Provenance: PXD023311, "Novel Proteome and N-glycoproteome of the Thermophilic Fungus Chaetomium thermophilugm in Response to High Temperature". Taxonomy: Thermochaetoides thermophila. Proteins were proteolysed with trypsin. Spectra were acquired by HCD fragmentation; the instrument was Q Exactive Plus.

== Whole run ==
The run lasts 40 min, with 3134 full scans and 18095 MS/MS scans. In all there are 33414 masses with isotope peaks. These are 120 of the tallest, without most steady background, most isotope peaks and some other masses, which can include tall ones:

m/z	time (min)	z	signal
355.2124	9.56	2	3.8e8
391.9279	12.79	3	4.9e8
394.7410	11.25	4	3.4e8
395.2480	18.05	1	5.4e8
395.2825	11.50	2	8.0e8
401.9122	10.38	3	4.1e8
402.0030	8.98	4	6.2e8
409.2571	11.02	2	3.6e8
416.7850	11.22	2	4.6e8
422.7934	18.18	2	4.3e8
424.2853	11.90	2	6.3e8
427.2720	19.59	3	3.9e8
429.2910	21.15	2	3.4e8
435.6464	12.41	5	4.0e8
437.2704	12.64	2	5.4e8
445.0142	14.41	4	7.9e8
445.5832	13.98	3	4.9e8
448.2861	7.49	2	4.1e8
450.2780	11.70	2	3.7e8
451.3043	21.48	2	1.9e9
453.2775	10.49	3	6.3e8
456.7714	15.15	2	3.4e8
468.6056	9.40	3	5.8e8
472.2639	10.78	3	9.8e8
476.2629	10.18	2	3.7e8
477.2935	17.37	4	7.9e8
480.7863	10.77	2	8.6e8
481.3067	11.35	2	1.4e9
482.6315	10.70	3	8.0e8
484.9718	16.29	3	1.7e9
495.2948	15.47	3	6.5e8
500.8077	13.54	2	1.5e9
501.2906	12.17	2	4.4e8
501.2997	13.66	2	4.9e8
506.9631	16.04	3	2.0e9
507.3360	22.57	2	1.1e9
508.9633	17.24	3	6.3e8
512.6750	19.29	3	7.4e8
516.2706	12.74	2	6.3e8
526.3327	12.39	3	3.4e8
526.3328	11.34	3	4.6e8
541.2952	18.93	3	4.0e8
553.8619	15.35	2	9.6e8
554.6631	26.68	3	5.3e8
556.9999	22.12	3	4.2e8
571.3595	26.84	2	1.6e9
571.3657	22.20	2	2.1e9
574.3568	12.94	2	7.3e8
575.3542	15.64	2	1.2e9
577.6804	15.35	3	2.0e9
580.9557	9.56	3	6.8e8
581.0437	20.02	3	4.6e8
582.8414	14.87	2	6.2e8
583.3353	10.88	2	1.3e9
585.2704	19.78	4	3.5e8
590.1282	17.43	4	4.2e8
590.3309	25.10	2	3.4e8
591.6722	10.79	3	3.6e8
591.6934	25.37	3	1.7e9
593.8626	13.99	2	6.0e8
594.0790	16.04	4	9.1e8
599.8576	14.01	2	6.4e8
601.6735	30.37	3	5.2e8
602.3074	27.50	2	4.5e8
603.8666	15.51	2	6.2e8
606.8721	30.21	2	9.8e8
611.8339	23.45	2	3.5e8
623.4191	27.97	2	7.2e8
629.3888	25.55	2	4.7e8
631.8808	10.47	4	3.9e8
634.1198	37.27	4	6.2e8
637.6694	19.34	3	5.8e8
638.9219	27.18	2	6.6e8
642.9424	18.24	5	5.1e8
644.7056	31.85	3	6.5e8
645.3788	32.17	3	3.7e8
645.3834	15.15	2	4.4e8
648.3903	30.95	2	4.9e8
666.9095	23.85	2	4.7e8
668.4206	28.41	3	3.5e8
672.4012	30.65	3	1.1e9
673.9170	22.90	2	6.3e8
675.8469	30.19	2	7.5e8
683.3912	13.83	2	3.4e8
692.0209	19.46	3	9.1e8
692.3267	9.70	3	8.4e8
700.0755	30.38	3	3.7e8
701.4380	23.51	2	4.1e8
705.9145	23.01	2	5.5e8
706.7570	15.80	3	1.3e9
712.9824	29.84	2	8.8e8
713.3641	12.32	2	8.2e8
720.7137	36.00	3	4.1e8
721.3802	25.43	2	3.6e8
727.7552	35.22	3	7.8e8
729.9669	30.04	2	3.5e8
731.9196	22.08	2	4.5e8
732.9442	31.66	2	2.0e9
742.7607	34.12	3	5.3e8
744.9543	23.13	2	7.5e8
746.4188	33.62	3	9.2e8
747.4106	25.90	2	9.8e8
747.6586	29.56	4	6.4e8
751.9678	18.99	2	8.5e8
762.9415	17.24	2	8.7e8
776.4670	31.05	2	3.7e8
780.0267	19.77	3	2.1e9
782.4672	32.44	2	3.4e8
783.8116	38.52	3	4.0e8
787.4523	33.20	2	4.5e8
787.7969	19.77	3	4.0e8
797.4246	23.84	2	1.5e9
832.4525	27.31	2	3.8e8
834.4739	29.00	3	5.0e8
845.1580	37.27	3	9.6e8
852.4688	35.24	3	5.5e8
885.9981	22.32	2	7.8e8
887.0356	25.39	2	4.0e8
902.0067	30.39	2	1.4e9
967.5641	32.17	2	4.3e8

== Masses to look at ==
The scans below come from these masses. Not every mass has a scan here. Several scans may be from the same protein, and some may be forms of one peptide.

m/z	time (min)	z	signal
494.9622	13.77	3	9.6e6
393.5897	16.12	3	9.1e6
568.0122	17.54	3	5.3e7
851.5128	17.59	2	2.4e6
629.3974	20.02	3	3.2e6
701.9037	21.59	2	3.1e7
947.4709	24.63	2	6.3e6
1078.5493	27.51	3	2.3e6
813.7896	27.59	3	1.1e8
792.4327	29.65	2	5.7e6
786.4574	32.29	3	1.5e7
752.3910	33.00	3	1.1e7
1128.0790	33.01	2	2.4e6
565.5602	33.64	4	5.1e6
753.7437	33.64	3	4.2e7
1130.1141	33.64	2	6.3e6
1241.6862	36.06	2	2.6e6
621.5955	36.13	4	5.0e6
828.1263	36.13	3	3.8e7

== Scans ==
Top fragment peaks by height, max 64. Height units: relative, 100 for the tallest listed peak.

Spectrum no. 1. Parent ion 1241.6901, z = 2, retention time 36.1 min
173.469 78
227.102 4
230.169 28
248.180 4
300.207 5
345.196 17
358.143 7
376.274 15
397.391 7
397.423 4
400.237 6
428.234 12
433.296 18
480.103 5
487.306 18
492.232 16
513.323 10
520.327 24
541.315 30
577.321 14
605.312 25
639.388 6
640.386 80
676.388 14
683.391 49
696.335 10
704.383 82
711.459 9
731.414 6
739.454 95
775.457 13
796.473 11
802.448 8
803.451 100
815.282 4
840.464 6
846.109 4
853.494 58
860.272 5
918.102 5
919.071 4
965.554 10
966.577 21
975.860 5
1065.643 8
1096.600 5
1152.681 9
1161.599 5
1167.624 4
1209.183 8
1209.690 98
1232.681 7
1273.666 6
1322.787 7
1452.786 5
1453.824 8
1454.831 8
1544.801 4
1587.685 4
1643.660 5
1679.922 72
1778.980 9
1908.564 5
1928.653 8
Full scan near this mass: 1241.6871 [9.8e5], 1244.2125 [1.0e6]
Likeliest peptide: [TMT6plex]-DM[Oxidation]IVVPEMIGSVIGIYSGK[TMT6plex]
Confidence in the match: near certain
Source protein: 40S ribosomal protein s15-like protein (CTHT_0009120, G0S084, Chaetomium thermophilum)
Fragment annotation: int(PE) 227.102; cleaved tag 230.169; b1 345.196; int(PEM) 358.143; y1 376.274; b2-64 428.234; y2 433.296; b2 492.232; y3 520.327; b3-64 541.315; a3 577.321; b3 605.312; b4-64 640.386; a4 676.388; y4 683.391; b4 704.383; b5-64 739.454; a5 775.457; y5 796.473; b5 803.451; y14^2+ 840.464; y6 853.494; y7 966.577; y8 1065.643; y9 1152.681; y10 1209.690; parent-18^2+ 1232.681; b9 1273.666; y11 1322.787; b12-64 1452.786; y12 1453.824; y12 isotope 1454.831; y14 1679.922; y15 1778.980

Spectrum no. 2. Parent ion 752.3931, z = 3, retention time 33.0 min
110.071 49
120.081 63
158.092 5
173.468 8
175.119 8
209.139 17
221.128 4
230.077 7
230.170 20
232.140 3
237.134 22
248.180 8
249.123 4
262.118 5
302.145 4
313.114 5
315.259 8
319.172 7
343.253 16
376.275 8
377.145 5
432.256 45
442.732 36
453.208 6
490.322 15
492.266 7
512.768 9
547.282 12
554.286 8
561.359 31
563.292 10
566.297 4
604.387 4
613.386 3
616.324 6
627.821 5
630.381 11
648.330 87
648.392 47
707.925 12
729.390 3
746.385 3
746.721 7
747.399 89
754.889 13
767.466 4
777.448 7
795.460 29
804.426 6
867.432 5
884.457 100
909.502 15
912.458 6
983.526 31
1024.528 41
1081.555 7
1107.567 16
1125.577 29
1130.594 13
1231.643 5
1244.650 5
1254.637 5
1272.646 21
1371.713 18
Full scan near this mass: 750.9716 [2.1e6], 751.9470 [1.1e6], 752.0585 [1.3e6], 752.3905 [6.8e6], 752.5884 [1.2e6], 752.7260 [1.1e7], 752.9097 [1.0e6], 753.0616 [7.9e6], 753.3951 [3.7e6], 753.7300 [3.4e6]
Likeliest peptide: [TMT6plex]-IFASFNDTFVHVTDLSGR
Confidence in the match: near certain
Source protein: 40S ribosomal protein S14-like protein (CTHT_0071230, G0SFL1, Chaetomium thermophilum)
Fragment annotation: H immonium 110.071; F immonium 120.081; y1-17 158.092; y1 175.119; int(VH-28) 209.139; int(TF-28) 221.128; int(ND) 230.077; cleaved tag 230.170; y2 232.140; int(VH) 237.134; int(TF) 249.123; int(FN) 262.118; y3-17 302.145; a1 315.259; y3 319.172; b1 343.253; int(FND) 377.145; y4 432.256; y8^2+ 442.732; int(HVTD) 453.208; b2 490.322; y9^2+ 492.266; y5 547.282; b3 561.359; y11^2+ 616.324; b4-18 630.381; y6 648.330; b4 648.392; y7-18 729.390; parent-18^3+ 746.385; parent-17^3+ 746.721; y7 747.399; b11^2+ 754.889; a5 767.466; b5-18 777.448; b5 795.460; b12^2+ 804.426; y8-17 867.432; y8 884.457; b6 909.502; b14^2+ 912.458; y9 983.526; b7 1024.528; b8-18 1107.567; b8 1125.577; y10 1130.594; y11 1231.643; a9 1244.650; b9-18 1254.637; b9 1272.646; b10 1371.713

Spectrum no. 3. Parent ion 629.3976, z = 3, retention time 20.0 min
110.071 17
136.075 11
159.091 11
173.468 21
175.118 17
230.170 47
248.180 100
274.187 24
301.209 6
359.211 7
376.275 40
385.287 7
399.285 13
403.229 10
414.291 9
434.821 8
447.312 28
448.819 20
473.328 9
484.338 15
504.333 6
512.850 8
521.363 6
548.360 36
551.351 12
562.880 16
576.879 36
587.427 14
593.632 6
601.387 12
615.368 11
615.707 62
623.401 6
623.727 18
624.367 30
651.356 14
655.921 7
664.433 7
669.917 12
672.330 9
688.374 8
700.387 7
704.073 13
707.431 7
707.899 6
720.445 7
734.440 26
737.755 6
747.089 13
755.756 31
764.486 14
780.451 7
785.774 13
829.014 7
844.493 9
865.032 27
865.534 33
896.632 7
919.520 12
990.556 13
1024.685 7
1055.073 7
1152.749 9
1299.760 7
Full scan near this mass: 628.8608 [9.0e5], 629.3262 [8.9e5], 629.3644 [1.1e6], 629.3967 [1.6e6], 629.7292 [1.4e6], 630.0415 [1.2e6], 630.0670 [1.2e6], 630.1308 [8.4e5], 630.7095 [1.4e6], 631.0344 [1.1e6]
Likeliest peptide: [TMT6plex]-K[TMT6plex]PLVAGQWTAK[TMT6plex]
Confidence in the match: near certain
Source protein: Uncharacterized protein (CTHT_0023310, G0S4S0, Chaetomium thermophilum)
Fragment annotation: W immonium 159.091; cleaved tag 230.170; y4-17^2+ 359.211; y1 376.275; b3^2+ 399.285; y2 447.312; b4^2+ 448.819; b5^2+ 484.338; b6-17^2+ 504.333; b6^2+ 512.850; y3 548.360; b7^2+ 576.879; b1 587.427; parent-18^3+ 623.401; parent-17^3+ 623.727; b8^2+ 669.917; b9^2+ 720.445; y4 734.440; y5-18 844.493; b4 896.632; y6 919.520; y7 990.556; b6 1024.685; b7 1152.749; y10 1299.760

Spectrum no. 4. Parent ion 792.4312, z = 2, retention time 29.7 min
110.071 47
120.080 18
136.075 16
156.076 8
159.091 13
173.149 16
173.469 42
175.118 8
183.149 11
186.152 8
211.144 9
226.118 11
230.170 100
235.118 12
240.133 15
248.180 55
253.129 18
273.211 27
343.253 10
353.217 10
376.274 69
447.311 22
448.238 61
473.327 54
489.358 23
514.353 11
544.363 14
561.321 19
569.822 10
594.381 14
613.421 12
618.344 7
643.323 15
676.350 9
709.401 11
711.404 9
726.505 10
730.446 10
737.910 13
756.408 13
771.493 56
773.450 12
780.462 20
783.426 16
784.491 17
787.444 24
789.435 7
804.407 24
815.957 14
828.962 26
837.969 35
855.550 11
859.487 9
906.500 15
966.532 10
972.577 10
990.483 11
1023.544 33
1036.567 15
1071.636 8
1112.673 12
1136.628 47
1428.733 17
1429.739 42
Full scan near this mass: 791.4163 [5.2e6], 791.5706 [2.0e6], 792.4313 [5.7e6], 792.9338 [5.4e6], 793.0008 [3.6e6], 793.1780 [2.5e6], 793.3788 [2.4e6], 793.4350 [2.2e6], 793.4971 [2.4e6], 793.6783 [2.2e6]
Likeliest peptide: [TMT6plex]-W[Dioxidation]LGGEWFAK[TMT6plex]
Confidence in the match: very likely
Source protein: Carboxypeptidase (CTHT_0026440, G0S6J5, Chaetomium thermophilum)
Fragment annotation: F immonium 120.080; W immonium 159.091; cleaved tag 230.170; y1 376.274; y2 447.311; b1 448.238; b2 561.321; y3 594.381; b3 618.344; y4 780.462; parent-18^2+ 783.426; b5 804.407; b6 990.483; y7 1023.544; y8 1136.628

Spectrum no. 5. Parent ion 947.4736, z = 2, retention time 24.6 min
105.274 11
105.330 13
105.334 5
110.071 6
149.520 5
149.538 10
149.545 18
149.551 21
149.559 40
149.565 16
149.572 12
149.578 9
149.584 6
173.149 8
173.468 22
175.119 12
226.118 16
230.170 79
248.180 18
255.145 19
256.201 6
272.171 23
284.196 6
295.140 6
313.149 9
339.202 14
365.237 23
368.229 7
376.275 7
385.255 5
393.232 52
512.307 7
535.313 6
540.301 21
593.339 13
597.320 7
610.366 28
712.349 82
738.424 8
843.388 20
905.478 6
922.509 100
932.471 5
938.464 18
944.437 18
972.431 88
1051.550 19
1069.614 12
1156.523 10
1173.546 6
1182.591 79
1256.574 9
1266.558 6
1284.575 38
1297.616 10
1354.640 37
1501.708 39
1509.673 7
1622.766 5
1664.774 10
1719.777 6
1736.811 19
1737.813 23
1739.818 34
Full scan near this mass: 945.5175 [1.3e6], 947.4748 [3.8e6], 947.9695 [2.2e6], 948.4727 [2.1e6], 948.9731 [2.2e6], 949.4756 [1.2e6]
Likeliest peptide: [TMT6plex]-YFGDMEPSQPQLPR
Confidence in the match: near certain
Source protein: Mitochondrial-processing peptidase subunit alpha (CTHT_0026780, G0S6M9, Chaetomium thermophilum)
Fragment annotation: y1 175.119; int(QP) 226.118; cleaved tag 230.170; y2-17 255.145; y2 272.171; int(PSQ-18) 295.140; int(PSQ) 313.149; int(PQL) 339.202; a1 365.237; y3-17 368.229; y3 385.255; b1 393.232; a2 512.307; b2 540.301; y5-17 593.339; b3 597.320; y5 610.366; b4 712.349; y6 738.424; b5 843.388; y8-17 905.478; y8 922.509; parent-18^2+ 938.464; a6 944.437; b6 972.431; y9 1051.550; b8 1156.523; y10 1182.591; a9 1256.574; b9-18 1266.558; b9 1284.575; y11 1297.616; y12 1354.640; y13 1501.708; b11 1509.673; b12 1622.766

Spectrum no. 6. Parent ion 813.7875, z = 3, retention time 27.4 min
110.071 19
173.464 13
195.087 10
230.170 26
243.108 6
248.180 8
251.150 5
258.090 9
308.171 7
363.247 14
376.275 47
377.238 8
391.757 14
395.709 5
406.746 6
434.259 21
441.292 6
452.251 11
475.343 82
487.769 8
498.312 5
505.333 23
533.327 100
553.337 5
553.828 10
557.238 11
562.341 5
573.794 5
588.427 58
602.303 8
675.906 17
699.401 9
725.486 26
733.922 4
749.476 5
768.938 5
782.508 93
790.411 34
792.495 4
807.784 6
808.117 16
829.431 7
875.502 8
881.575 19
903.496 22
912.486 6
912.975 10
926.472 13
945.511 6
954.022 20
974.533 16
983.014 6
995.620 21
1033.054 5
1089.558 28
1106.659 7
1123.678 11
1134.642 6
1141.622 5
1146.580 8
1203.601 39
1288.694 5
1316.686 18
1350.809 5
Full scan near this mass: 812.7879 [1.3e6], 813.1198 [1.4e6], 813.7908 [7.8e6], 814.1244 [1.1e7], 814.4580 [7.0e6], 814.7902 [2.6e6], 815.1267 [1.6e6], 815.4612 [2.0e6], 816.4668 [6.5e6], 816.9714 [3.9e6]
Likeliest peptide: [TMT6plex]-FGVPC[Carbamidomethyl]IADGGIQNVGHIVK[TMT6plex]
Confidence in the match: near certain
Source protein: Inosine-5'-monophosphate dehydrogenase (CTHT_0060430, G0SF13, Chaetomium thermophilum)
Fragment annotation: H immonium 110.071; int(GH) 195.087; cleaved tag 230.170; int(QN) 243.108; int(HI) 251.150; int(PC[Carbamidomethyl]) 258.090; int(GHI) 308.171; y4^2+ 363.247; y1 376.275; b1 377.238; y5^2+ 391.757; b2 434.259; y6^2+ 441.292; y2 475.343; y7^2+ 498.312; a3 505.333; b3 533.327; y8-17^2+ 553.828; int(PC[Carbamidomethyl]IAD) 557.238; y8^2+ 562.341; y3 588.427; y11^2+ 675.906; y4 725.486; y13^2+ 768.938; y5 782.508; b5 790.411; parent-18^3+ 807.784; parent-17^3+ 808.117; a6 875.502; y6 881.575; b6 903.496; b16^2+ 926.472; y16-17^2+ 945.511; y16^2+ 954.022; b7 974.533; b17^2+ 983.014; y7 995.620; b8 1089.558; y8-17 1106.659; y8 1123.678; b9 1146.580; b10 1203.601; a11 1288.694; b11 1316.686; y11 1350.809

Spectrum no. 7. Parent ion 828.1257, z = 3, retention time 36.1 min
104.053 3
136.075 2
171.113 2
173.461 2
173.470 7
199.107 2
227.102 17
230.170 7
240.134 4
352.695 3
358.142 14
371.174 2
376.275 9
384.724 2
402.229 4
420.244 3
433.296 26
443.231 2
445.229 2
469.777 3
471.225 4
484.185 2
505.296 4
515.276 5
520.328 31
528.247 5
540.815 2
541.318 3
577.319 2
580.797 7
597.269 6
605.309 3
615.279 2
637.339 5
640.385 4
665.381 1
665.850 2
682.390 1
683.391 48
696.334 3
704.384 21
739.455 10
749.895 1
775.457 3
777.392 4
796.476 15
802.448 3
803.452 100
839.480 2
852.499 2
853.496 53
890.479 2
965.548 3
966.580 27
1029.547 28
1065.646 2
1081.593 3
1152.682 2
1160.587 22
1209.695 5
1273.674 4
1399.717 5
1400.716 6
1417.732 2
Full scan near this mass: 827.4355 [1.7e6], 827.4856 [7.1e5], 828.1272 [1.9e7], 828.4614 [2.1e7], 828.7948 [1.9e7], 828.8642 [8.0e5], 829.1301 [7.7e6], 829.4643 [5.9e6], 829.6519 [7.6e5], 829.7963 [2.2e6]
Same neutral mass as scan 1, at another charge and at about the same time. The peaks in common include that scan's y3, y4, y5, y6, y7, y8, y9 and y10.
Likeliest peptide: [TMT6plex]-DM[Oxidation]IVVPEMIGSVIGIYSGK[TMT6plex]
Confidence in the match: near certain
Source protein: 40S ribosomal protein s15-like protein (CTHT_0009120, G0S084, Chaetomium thermophilum)
Fragment annotation: M immonium 104.053; Y immonium 136.075; int(IG) 171.113; int(PE-28) 199.107; int(PE) 227.102; cleaved tag 230.170; int(PEM) 358.142; y1 376.275; y2 433.296; int(PEMI) 471.225; y3 520.328; int(PEMIG) 528.247; b3-64 541.318; a3 577.319; b3 605.309; int(PEMIGS) 615.279; b4-64 640.385; y4-18 665.381; y4 683.391; b4 704.384; b5-64 739.455; a5 775.457; y5 796.476; b5 803.452; y6 853.496; b7-64 965.548; y7 966.580; b7 1029.547; y8 1065.646; y9 1152.682; b8 1160.587; y10 1209.695; b9 1273.674; b11-18 1399.717; b11-18 isotope 1400.716; b11 1417.732

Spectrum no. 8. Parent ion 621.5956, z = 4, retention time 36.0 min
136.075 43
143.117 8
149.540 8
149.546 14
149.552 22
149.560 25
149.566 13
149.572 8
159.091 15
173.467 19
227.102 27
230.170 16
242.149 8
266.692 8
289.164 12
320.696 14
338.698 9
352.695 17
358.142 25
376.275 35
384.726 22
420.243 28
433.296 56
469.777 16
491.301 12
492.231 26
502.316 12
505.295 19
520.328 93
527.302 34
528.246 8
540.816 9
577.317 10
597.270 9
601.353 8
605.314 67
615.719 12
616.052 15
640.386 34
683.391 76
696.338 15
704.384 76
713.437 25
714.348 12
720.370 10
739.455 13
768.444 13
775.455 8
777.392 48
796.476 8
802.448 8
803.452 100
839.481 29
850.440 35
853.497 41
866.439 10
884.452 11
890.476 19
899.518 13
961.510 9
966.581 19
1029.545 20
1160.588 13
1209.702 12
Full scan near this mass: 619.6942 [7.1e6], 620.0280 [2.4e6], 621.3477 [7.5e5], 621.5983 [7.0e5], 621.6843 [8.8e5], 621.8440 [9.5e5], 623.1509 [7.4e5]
Likeliest peptide: [TMT6plex]-DM[Oxidation]IVVPEMIGSVIGIYSGK[TMT6plex] at M+1
Confidence in the match: near certain
Source protein: 40S ribosomal protein s15-like protein (CTHT_0009120, G0S084, Chaetomium thermophilum)
Fragment annotation: Y immonium 136.075; int(PE) 227.102; cleaved tag 230.170; int(PEM) 358.142; y1 376.275; y2 433.296; b2 492.231; y3-18 502.316; y3 520.328; int(PEMIG) 528.246; a3 577.317; b3 605.314; b4-64 640.386; y4 683.391; b4 704.384; b5-64 739.455; a5 775.455; y5 796.476; b5 803.452; y6 853.497; y7 966.581; b7 1029.545; b8 1160.588; y10 1209.702

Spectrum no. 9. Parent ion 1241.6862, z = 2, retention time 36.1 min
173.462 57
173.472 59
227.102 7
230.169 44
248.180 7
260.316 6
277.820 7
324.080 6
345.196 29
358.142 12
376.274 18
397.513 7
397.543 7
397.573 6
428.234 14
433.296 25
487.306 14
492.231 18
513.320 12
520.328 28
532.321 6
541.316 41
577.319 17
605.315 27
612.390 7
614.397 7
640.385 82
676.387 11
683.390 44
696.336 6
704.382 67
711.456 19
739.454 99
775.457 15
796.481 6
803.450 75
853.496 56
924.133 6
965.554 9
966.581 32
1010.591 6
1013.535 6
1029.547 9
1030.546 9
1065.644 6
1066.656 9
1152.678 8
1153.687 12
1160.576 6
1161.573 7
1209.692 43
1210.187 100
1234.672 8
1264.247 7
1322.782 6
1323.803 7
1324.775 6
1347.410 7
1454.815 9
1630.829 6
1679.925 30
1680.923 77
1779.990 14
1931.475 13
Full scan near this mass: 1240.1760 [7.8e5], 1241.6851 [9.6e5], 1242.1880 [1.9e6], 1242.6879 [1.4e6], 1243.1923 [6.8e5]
The same neutral mass as scan 7, at another charge and at about the same time. The peaks in common include that scan's y3, y4, y5, y6, y7, y8, y9 and y10.
Likeliest peptide: [TMT6plex]-DM[Oxidation]IVVPEMIGSVIGIYSGK[TMT6plex]
Confidence in the match: near certain
Source protein: 40S ribosomal protein s15-like protein (CTHT_0009120, G0S084, Chaetomium thermophilum)
Fragment annotation: cleaved tag 230.169; b1 345.196; int(PEM) 358.142; y1 376.274; b2-64 428.234; y2 433.296; b2 492.231; y3 520.328; b3-64 541.316; a3 577.319; b3 605.315; b4-64 640.385; a4 676.387; y4 683.390; b4 704.382; b5-64 739.454; a5 775.457; y5 796.481; b5 803.450; y6 853.496; y7 966.581; b7 1029.547; b7 isotope 1030.546; y8 1065.644; y9 1152.678; b8 1160.576; b8 isotope 1161.573; y10 1209.692; y11 1322.782; y14 1679.925

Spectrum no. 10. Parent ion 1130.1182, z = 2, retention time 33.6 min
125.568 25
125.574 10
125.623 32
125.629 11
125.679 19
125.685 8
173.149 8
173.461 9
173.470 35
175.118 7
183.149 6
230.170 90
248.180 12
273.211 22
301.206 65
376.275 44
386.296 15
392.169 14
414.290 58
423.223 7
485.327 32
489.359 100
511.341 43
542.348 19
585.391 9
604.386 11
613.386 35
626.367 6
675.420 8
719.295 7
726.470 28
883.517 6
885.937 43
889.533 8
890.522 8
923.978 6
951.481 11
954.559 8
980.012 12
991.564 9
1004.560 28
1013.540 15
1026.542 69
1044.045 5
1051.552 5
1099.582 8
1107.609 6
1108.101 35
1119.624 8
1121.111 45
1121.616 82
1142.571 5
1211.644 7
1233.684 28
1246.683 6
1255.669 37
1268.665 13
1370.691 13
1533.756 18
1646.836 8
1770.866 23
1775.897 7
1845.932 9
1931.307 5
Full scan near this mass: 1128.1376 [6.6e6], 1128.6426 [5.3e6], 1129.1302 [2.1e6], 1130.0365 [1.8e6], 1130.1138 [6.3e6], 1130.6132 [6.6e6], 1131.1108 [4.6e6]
Likeliest peptide: [TMT6plex]-AIAGALYDLETNTADLK[TMT6plex] plus a sodium ion in place of a proton (+21.982 Da), site not determined
Confidence in the match: very likely
Source protein: 40S ribosomal protein S7 (CTHT_0021240, G0S8C4, Chaetomium thermophilum)
Fragment annotation: cleaved tag 230.170; a1 273.211; b1 301.206; y1 376.275; a2 386.296; b2 414.290; b3 485.327; y2 489.359; b4 542.348; a5 585.391; y3 604.386; b5 613.386; y4 675.420; b6 726.470; b7 889.533; y16^2+ 980.012; y7 991.564; b8 1004.560; parent-18^2+ 1121.111; parent-18^2+ isotope 1121.616; y9 1255.669; b10 1268.665; y10 1370.691; y11 1533.756; y12 1646.836; b15 1770.866; y15 1845.932

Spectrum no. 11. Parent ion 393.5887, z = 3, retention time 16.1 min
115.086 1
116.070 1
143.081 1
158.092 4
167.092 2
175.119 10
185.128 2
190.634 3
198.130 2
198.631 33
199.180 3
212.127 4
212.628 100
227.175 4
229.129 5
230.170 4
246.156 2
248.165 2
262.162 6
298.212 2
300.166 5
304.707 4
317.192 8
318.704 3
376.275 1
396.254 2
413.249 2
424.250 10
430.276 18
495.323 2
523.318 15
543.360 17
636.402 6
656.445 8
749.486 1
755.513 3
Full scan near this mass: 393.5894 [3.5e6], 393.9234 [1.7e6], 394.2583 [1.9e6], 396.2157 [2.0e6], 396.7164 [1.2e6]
Likeliest peptide: [TMT6plex]-H[Carbamidomethyl]VLILAAR
Confidence in the match: very likely
Source protein: 40S ribosomal protein S7 (CTHT_0021240, G0S8C4, Chaetomium thermophilum)
Fragment annotation: int(AA-28) 115.086; int(AA) 143.081; y1-17 158.092; y1 175.119; int(LA) 185.128; int(LI-28) 199.180; b1^2+ 212.628; int(LI) 227.175; y2-17 229.129; cleaved tag 230.170; y2 246.156; b2^2+ 262.162; int(ILA) 298.212; y3-17 300.166; y3 317.192; b3^2+ 318.704; a1 396.254; y4-17 413.249; b1 424.250; y4 430.276; a2 495.323; b2 523.318; y5 543.360; b3 636.402; y6 656.445; b4 749.486; y7 755.513

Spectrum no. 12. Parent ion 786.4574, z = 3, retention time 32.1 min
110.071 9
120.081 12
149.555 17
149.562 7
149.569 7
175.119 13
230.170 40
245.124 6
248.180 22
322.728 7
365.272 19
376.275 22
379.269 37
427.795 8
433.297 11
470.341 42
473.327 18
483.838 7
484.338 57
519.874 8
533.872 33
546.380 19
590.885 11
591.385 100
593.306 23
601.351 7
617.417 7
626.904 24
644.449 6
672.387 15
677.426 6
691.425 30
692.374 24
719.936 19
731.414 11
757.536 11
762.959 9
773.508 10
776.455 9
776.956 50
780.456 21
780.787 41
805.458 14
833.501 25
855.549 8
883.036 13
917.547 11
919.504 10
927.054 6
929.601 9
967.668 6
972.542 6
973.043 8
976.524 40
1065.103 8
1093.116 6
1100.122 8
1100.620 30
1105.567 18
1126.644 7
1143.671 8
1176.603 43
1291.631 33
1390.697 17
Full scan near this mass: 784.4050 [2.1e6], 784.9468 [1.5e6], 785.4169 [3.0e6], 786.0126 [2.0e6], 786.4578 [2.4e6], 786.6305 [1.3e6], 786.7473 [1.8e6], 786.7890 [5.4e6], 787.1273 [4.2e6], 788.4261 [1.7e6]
Likeliest peptide: [TMT6plex]-GK[TMT6plex]LPIVDAEGNLVSMISR
Confidence in the match: near certain
Source protein: Inosine-5'-monophosphate dehydrogenase (CTHT_0060430, G0SF13, Chaetomium thermophilum)
Fragment annotation: y1 175.119; cleaved tag 230.170; y2-17 245.124; b2^2+ 322.728; b3^2+ 379.269; b4^2+ 427.795; b5^2+ 484.338; b6^2+ 533.872; b7^2+ 591.385; y5 593.306; b8^2+ 626.904; b2 644.449; b9^2+ 691.425; y6 692.374; b10^2+ 719.936; b3 757.536; b11^2+ 776.956; parent-18^3+ 780.456; parent-17^3+ 780.787; y7 805.458; b12^2+ 833.501; b13^2+ 883.036; b14-18^2+ 917.547; y8 919.504; b5 967.668; y9 976.524; y10 1105.567; y11 1176.603; y12 1291.631; y13 1390.697

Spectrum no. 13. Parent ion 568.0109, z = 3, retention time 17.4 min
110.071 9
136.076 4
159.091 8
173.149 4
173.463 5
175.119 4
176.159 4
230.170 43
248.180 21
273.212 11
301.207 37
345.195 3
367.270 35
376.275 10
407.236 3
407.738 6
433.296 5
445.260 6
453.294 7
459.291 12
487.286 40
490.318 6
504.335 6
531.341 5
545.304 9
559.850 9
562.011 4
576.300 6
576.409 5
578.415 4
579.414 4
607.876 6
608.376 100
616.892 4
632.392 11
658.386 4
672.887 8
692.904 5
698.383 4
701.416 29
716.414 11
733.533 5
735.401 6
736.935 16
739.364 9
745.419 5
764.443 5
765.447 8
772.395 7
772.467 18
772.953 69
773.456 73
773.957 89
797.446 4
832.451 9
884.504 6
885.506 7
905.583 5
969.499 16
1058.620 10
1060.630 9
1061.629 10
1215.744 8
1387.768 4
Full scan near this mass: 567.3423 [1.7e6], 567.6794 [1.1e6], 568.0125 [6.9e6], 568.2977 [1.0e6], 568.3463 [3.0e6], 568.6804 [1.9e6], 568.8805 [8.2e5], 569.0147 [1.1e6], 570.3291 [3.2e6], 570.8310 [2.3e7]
Likeliest peptide: [TMT6plex]-AWPGGVGDK[TMT6plex]K[TMT6plex]
Confidence in the match: near certain
Source protein: Branched-chain-amino-acid aminotransferase (CTHT_0042870, G0SAN1, Chaetomium thermophilum)
Fragment annotation: W immonium 159.091; cleaved tag 230.170; a1 273.212; b1 301.207; y2^2+ 367.270; y1 376.275; y4^2+ 453.294; a2 459.291; b2 487.286; y6^2+ 531.341; y7^2+ 559.850; parent-18^3+ 562.011; y8^2+ 608.376; y9-17^2+ 692.904; b5 698.383; y9^2+ 701.416; y2 733.533; b6 797.446; y4 905.583; b8 969.499; y8 1215.744

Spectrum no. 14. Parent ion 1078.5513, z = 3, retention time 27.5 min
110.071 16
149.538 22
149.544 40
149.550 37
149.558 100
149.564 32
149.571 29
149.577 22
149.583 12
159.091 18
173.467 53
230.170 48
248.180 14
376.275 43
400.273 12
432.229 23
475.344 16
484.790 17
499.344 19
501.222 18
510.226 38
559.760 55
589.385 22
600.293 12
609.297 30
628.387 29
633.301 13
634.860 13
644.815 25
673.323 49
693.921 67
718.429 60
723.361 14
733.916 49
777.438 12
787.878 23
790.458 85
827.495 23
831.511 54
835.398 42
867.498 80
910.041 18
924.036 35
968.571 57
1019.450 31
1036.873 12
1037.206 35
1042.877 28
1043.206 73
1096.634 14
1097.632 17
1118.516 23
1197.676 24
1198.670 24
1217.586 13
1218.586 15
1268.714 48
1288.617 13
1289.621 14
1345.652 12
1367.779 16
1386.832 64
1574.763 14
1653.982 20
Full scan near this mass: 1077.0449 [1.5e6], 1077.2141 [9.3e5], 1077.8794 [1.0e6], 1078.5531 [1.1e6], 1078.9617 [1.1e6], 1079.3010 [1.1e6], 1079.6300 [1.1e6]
Likeliest peptide: no confident match

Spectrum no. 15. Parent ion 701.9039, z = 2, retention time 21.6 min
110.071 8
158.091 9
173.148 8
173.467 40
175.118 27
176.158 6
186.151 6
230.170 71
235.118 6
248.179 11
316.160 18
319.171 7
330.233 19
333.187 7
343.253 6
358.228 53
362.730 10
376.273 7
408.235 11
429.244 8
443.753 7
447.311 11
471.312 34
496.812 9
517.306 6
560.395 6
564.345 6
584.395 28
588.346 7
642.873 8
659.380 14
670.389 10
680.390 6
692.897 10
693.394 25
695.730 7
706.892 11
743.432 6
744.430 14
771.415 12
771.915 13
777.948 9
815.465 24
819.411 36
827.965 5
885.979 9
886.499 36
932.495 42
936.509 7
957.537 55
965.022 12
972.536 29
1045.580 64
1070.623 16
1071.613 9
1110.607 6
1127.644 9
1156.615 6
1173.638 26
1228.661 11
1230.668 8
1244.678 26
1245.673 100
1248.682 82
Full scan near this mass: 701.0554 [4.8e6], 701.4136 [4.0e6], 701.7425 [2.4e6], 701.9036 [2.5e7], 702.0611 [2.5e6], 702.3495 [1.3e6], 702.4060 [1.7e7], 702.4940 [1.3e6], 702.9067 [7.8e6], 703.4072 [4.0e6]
Likeliest peptide: [TMT6plex]-QLLC[Carbamidomethyl]AAAIGTR
Confidence in the match: near certain
Source protein: Inosine-5'-monophosphate dehydrogenase (CTHT_0060430, G0SF13, Chaetomium thermophilum)
Fragment annotation: y1-17 158.091; y1 175.118; cleaved tag 230.170; y3-17 316.160; a1 330.233; y3 333.187; b1 358.228; y4-17 429.244; b2 471.312; y5 517.306; b3 584.395; y6 588.346; y7 659.380; parent-18^2+ 692.897; parent-17^2+ 693.394; b4 744.430; b5 815.465; y8 819.411; b6 886.499; y9 932.495; b7 957.537; y10 1045.580; b8 1070.623; b9-17 1110.607; b9 1127.644

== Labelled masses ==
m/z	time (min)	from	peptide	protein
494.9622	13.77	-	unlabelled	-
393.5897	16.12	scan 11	[TMT6plex]-H[Carbamidomethyl]VLILAAR	40S ribosomal protein S7 (G0S8C4)
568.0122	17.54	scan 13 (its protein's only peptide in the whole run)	[TMT6plex]-AWPGGVGDK[TMT6plex]K[TMT6plex]	Branched-chain-amino-acid aminotransferase (G0SAN1) (rests on one peptide)
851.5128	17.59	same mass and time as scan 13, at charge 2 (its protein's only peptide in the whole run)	[TMT6plex]-AWPGGVGDK[TMT6plex]K[TMT6plex]	Branched-chain-amino-acid aminotransferase (G0SAN1) (rests on one peptide)
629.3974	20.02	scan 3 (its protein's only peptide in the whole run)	[TMT6plex]-K[TMT6plex]PLVAGQWTAK[TMT6plex]	Uncharacterized protein (G0S4S0) (rests on one peptide)
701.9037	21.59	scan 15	[TMT6plex]-QLLC[Carbamidomethyl]AAAIGTR	Inosine-5'-monophosphate dehydrogenase (G0SF13)
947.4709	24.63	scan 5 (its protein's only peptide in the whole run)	[TMT6plex]-YFGDMEPSQPQLPR	Mitochondrial-processing peptidase subunit alpha (G0S6M9) (rests on one peptide)
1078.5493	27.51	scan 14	unlabelled	-
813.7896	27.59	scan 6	[TMT6plex]-FGVPC[Carbamidomethyl]IADGGIQNVGHIVK[TMT6plex]	Inosine-5'-monophosphate dehydrogenase (G0SF13)
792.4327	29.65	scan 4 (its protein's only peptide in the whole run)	[TMT6plex]-W[Dioxidation]LGGEWFAK[TMT6plex]	Carboxypeptidase (G0S6J5) (rests on one peptide)
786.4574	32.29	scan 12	[TMT6plex]-GK[TMT6plex]LPIVDAEGNLVSMISR	Inosine-5'-monophosphate dehydrogenase (G0SF13)
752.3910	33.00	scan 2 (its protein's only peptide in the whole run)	[TMT6plex]-IFASFNDTFVHVTDLSGR	40S ribosomal protein S14-like protein (G0SFL1) (rests on one peptide)
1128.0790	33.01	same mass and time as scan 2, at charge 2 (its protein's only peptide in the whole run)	[TMT6plex]-IFASFNDTFVHVTDLSGR	40S ribosomal protein S14-like protein (G0SFL1) (rests on one peptide)
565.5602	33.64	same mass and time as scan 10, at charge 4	[TMT6plex]-AIAGALYDLETNTADLK[TMT6plex] with a sodium ion in place of a proton (+21.982 Da); the site is not settled	40S ribosomal protein S7 (G0S8C4)
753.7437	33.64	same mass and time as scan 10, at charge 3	[TMT6plex]-AIAGALYDLETNTADLK[TMT6plex] with a sodium ion in place of a proton (+21.982 Da) (unlocalised)	40S ribosomal protein S7 (G0S8C4)
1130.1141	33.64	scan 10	[TMT6plex]-AIAGALYDLETNTADLK[TMT6plex] and a sodium ion in place of a proton (+21.982 Da), position not fixed by the fragments	40S ribosomal protein S7 (G0S8C4)
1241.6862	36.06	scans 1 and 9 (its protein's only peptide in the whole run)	[TMT6plex]-DM[Oxidation]IVVPEMIGSVIGIYSGK[TMT6plex]	40S ribosomal protein s15-like protein (G0S084) (rests on one peptide)
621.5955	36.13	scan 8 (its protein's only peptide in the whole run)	[TMT6plex]-DM[Oxidation]IVVPEMIGSVIGIYSGK[TMT6plex] at M+1	40S ribosomal protein s15-like protein (G0S084) (rests on one peptide)
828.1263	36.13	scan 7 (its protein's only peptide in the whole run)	[TMT6plex]-DM[Oxidation]IVVPEMIGSVIGIYSGK[TMT6plex]	40S ribosomal protein s15-like protein (G0S084) (rests on one peptide)

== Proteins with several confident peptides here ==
- Scans 6, 12 and 15: 3 peptides of Inosine-5'-monophosphate dehydrogenase (CTHT_0060430, G0SF13, Chaetomium thermophilum). These scans cover residues 222-239, 259-269 and 373-391 of its 543 residues.
- Scans 10 and 11: 2 peptides of 40S ribosomal protein S7 (CTHT_0021240, G0S8C4, Chaetomium thermophilum). These scans cover residues 25-41 and 95-102 of its 203 residues.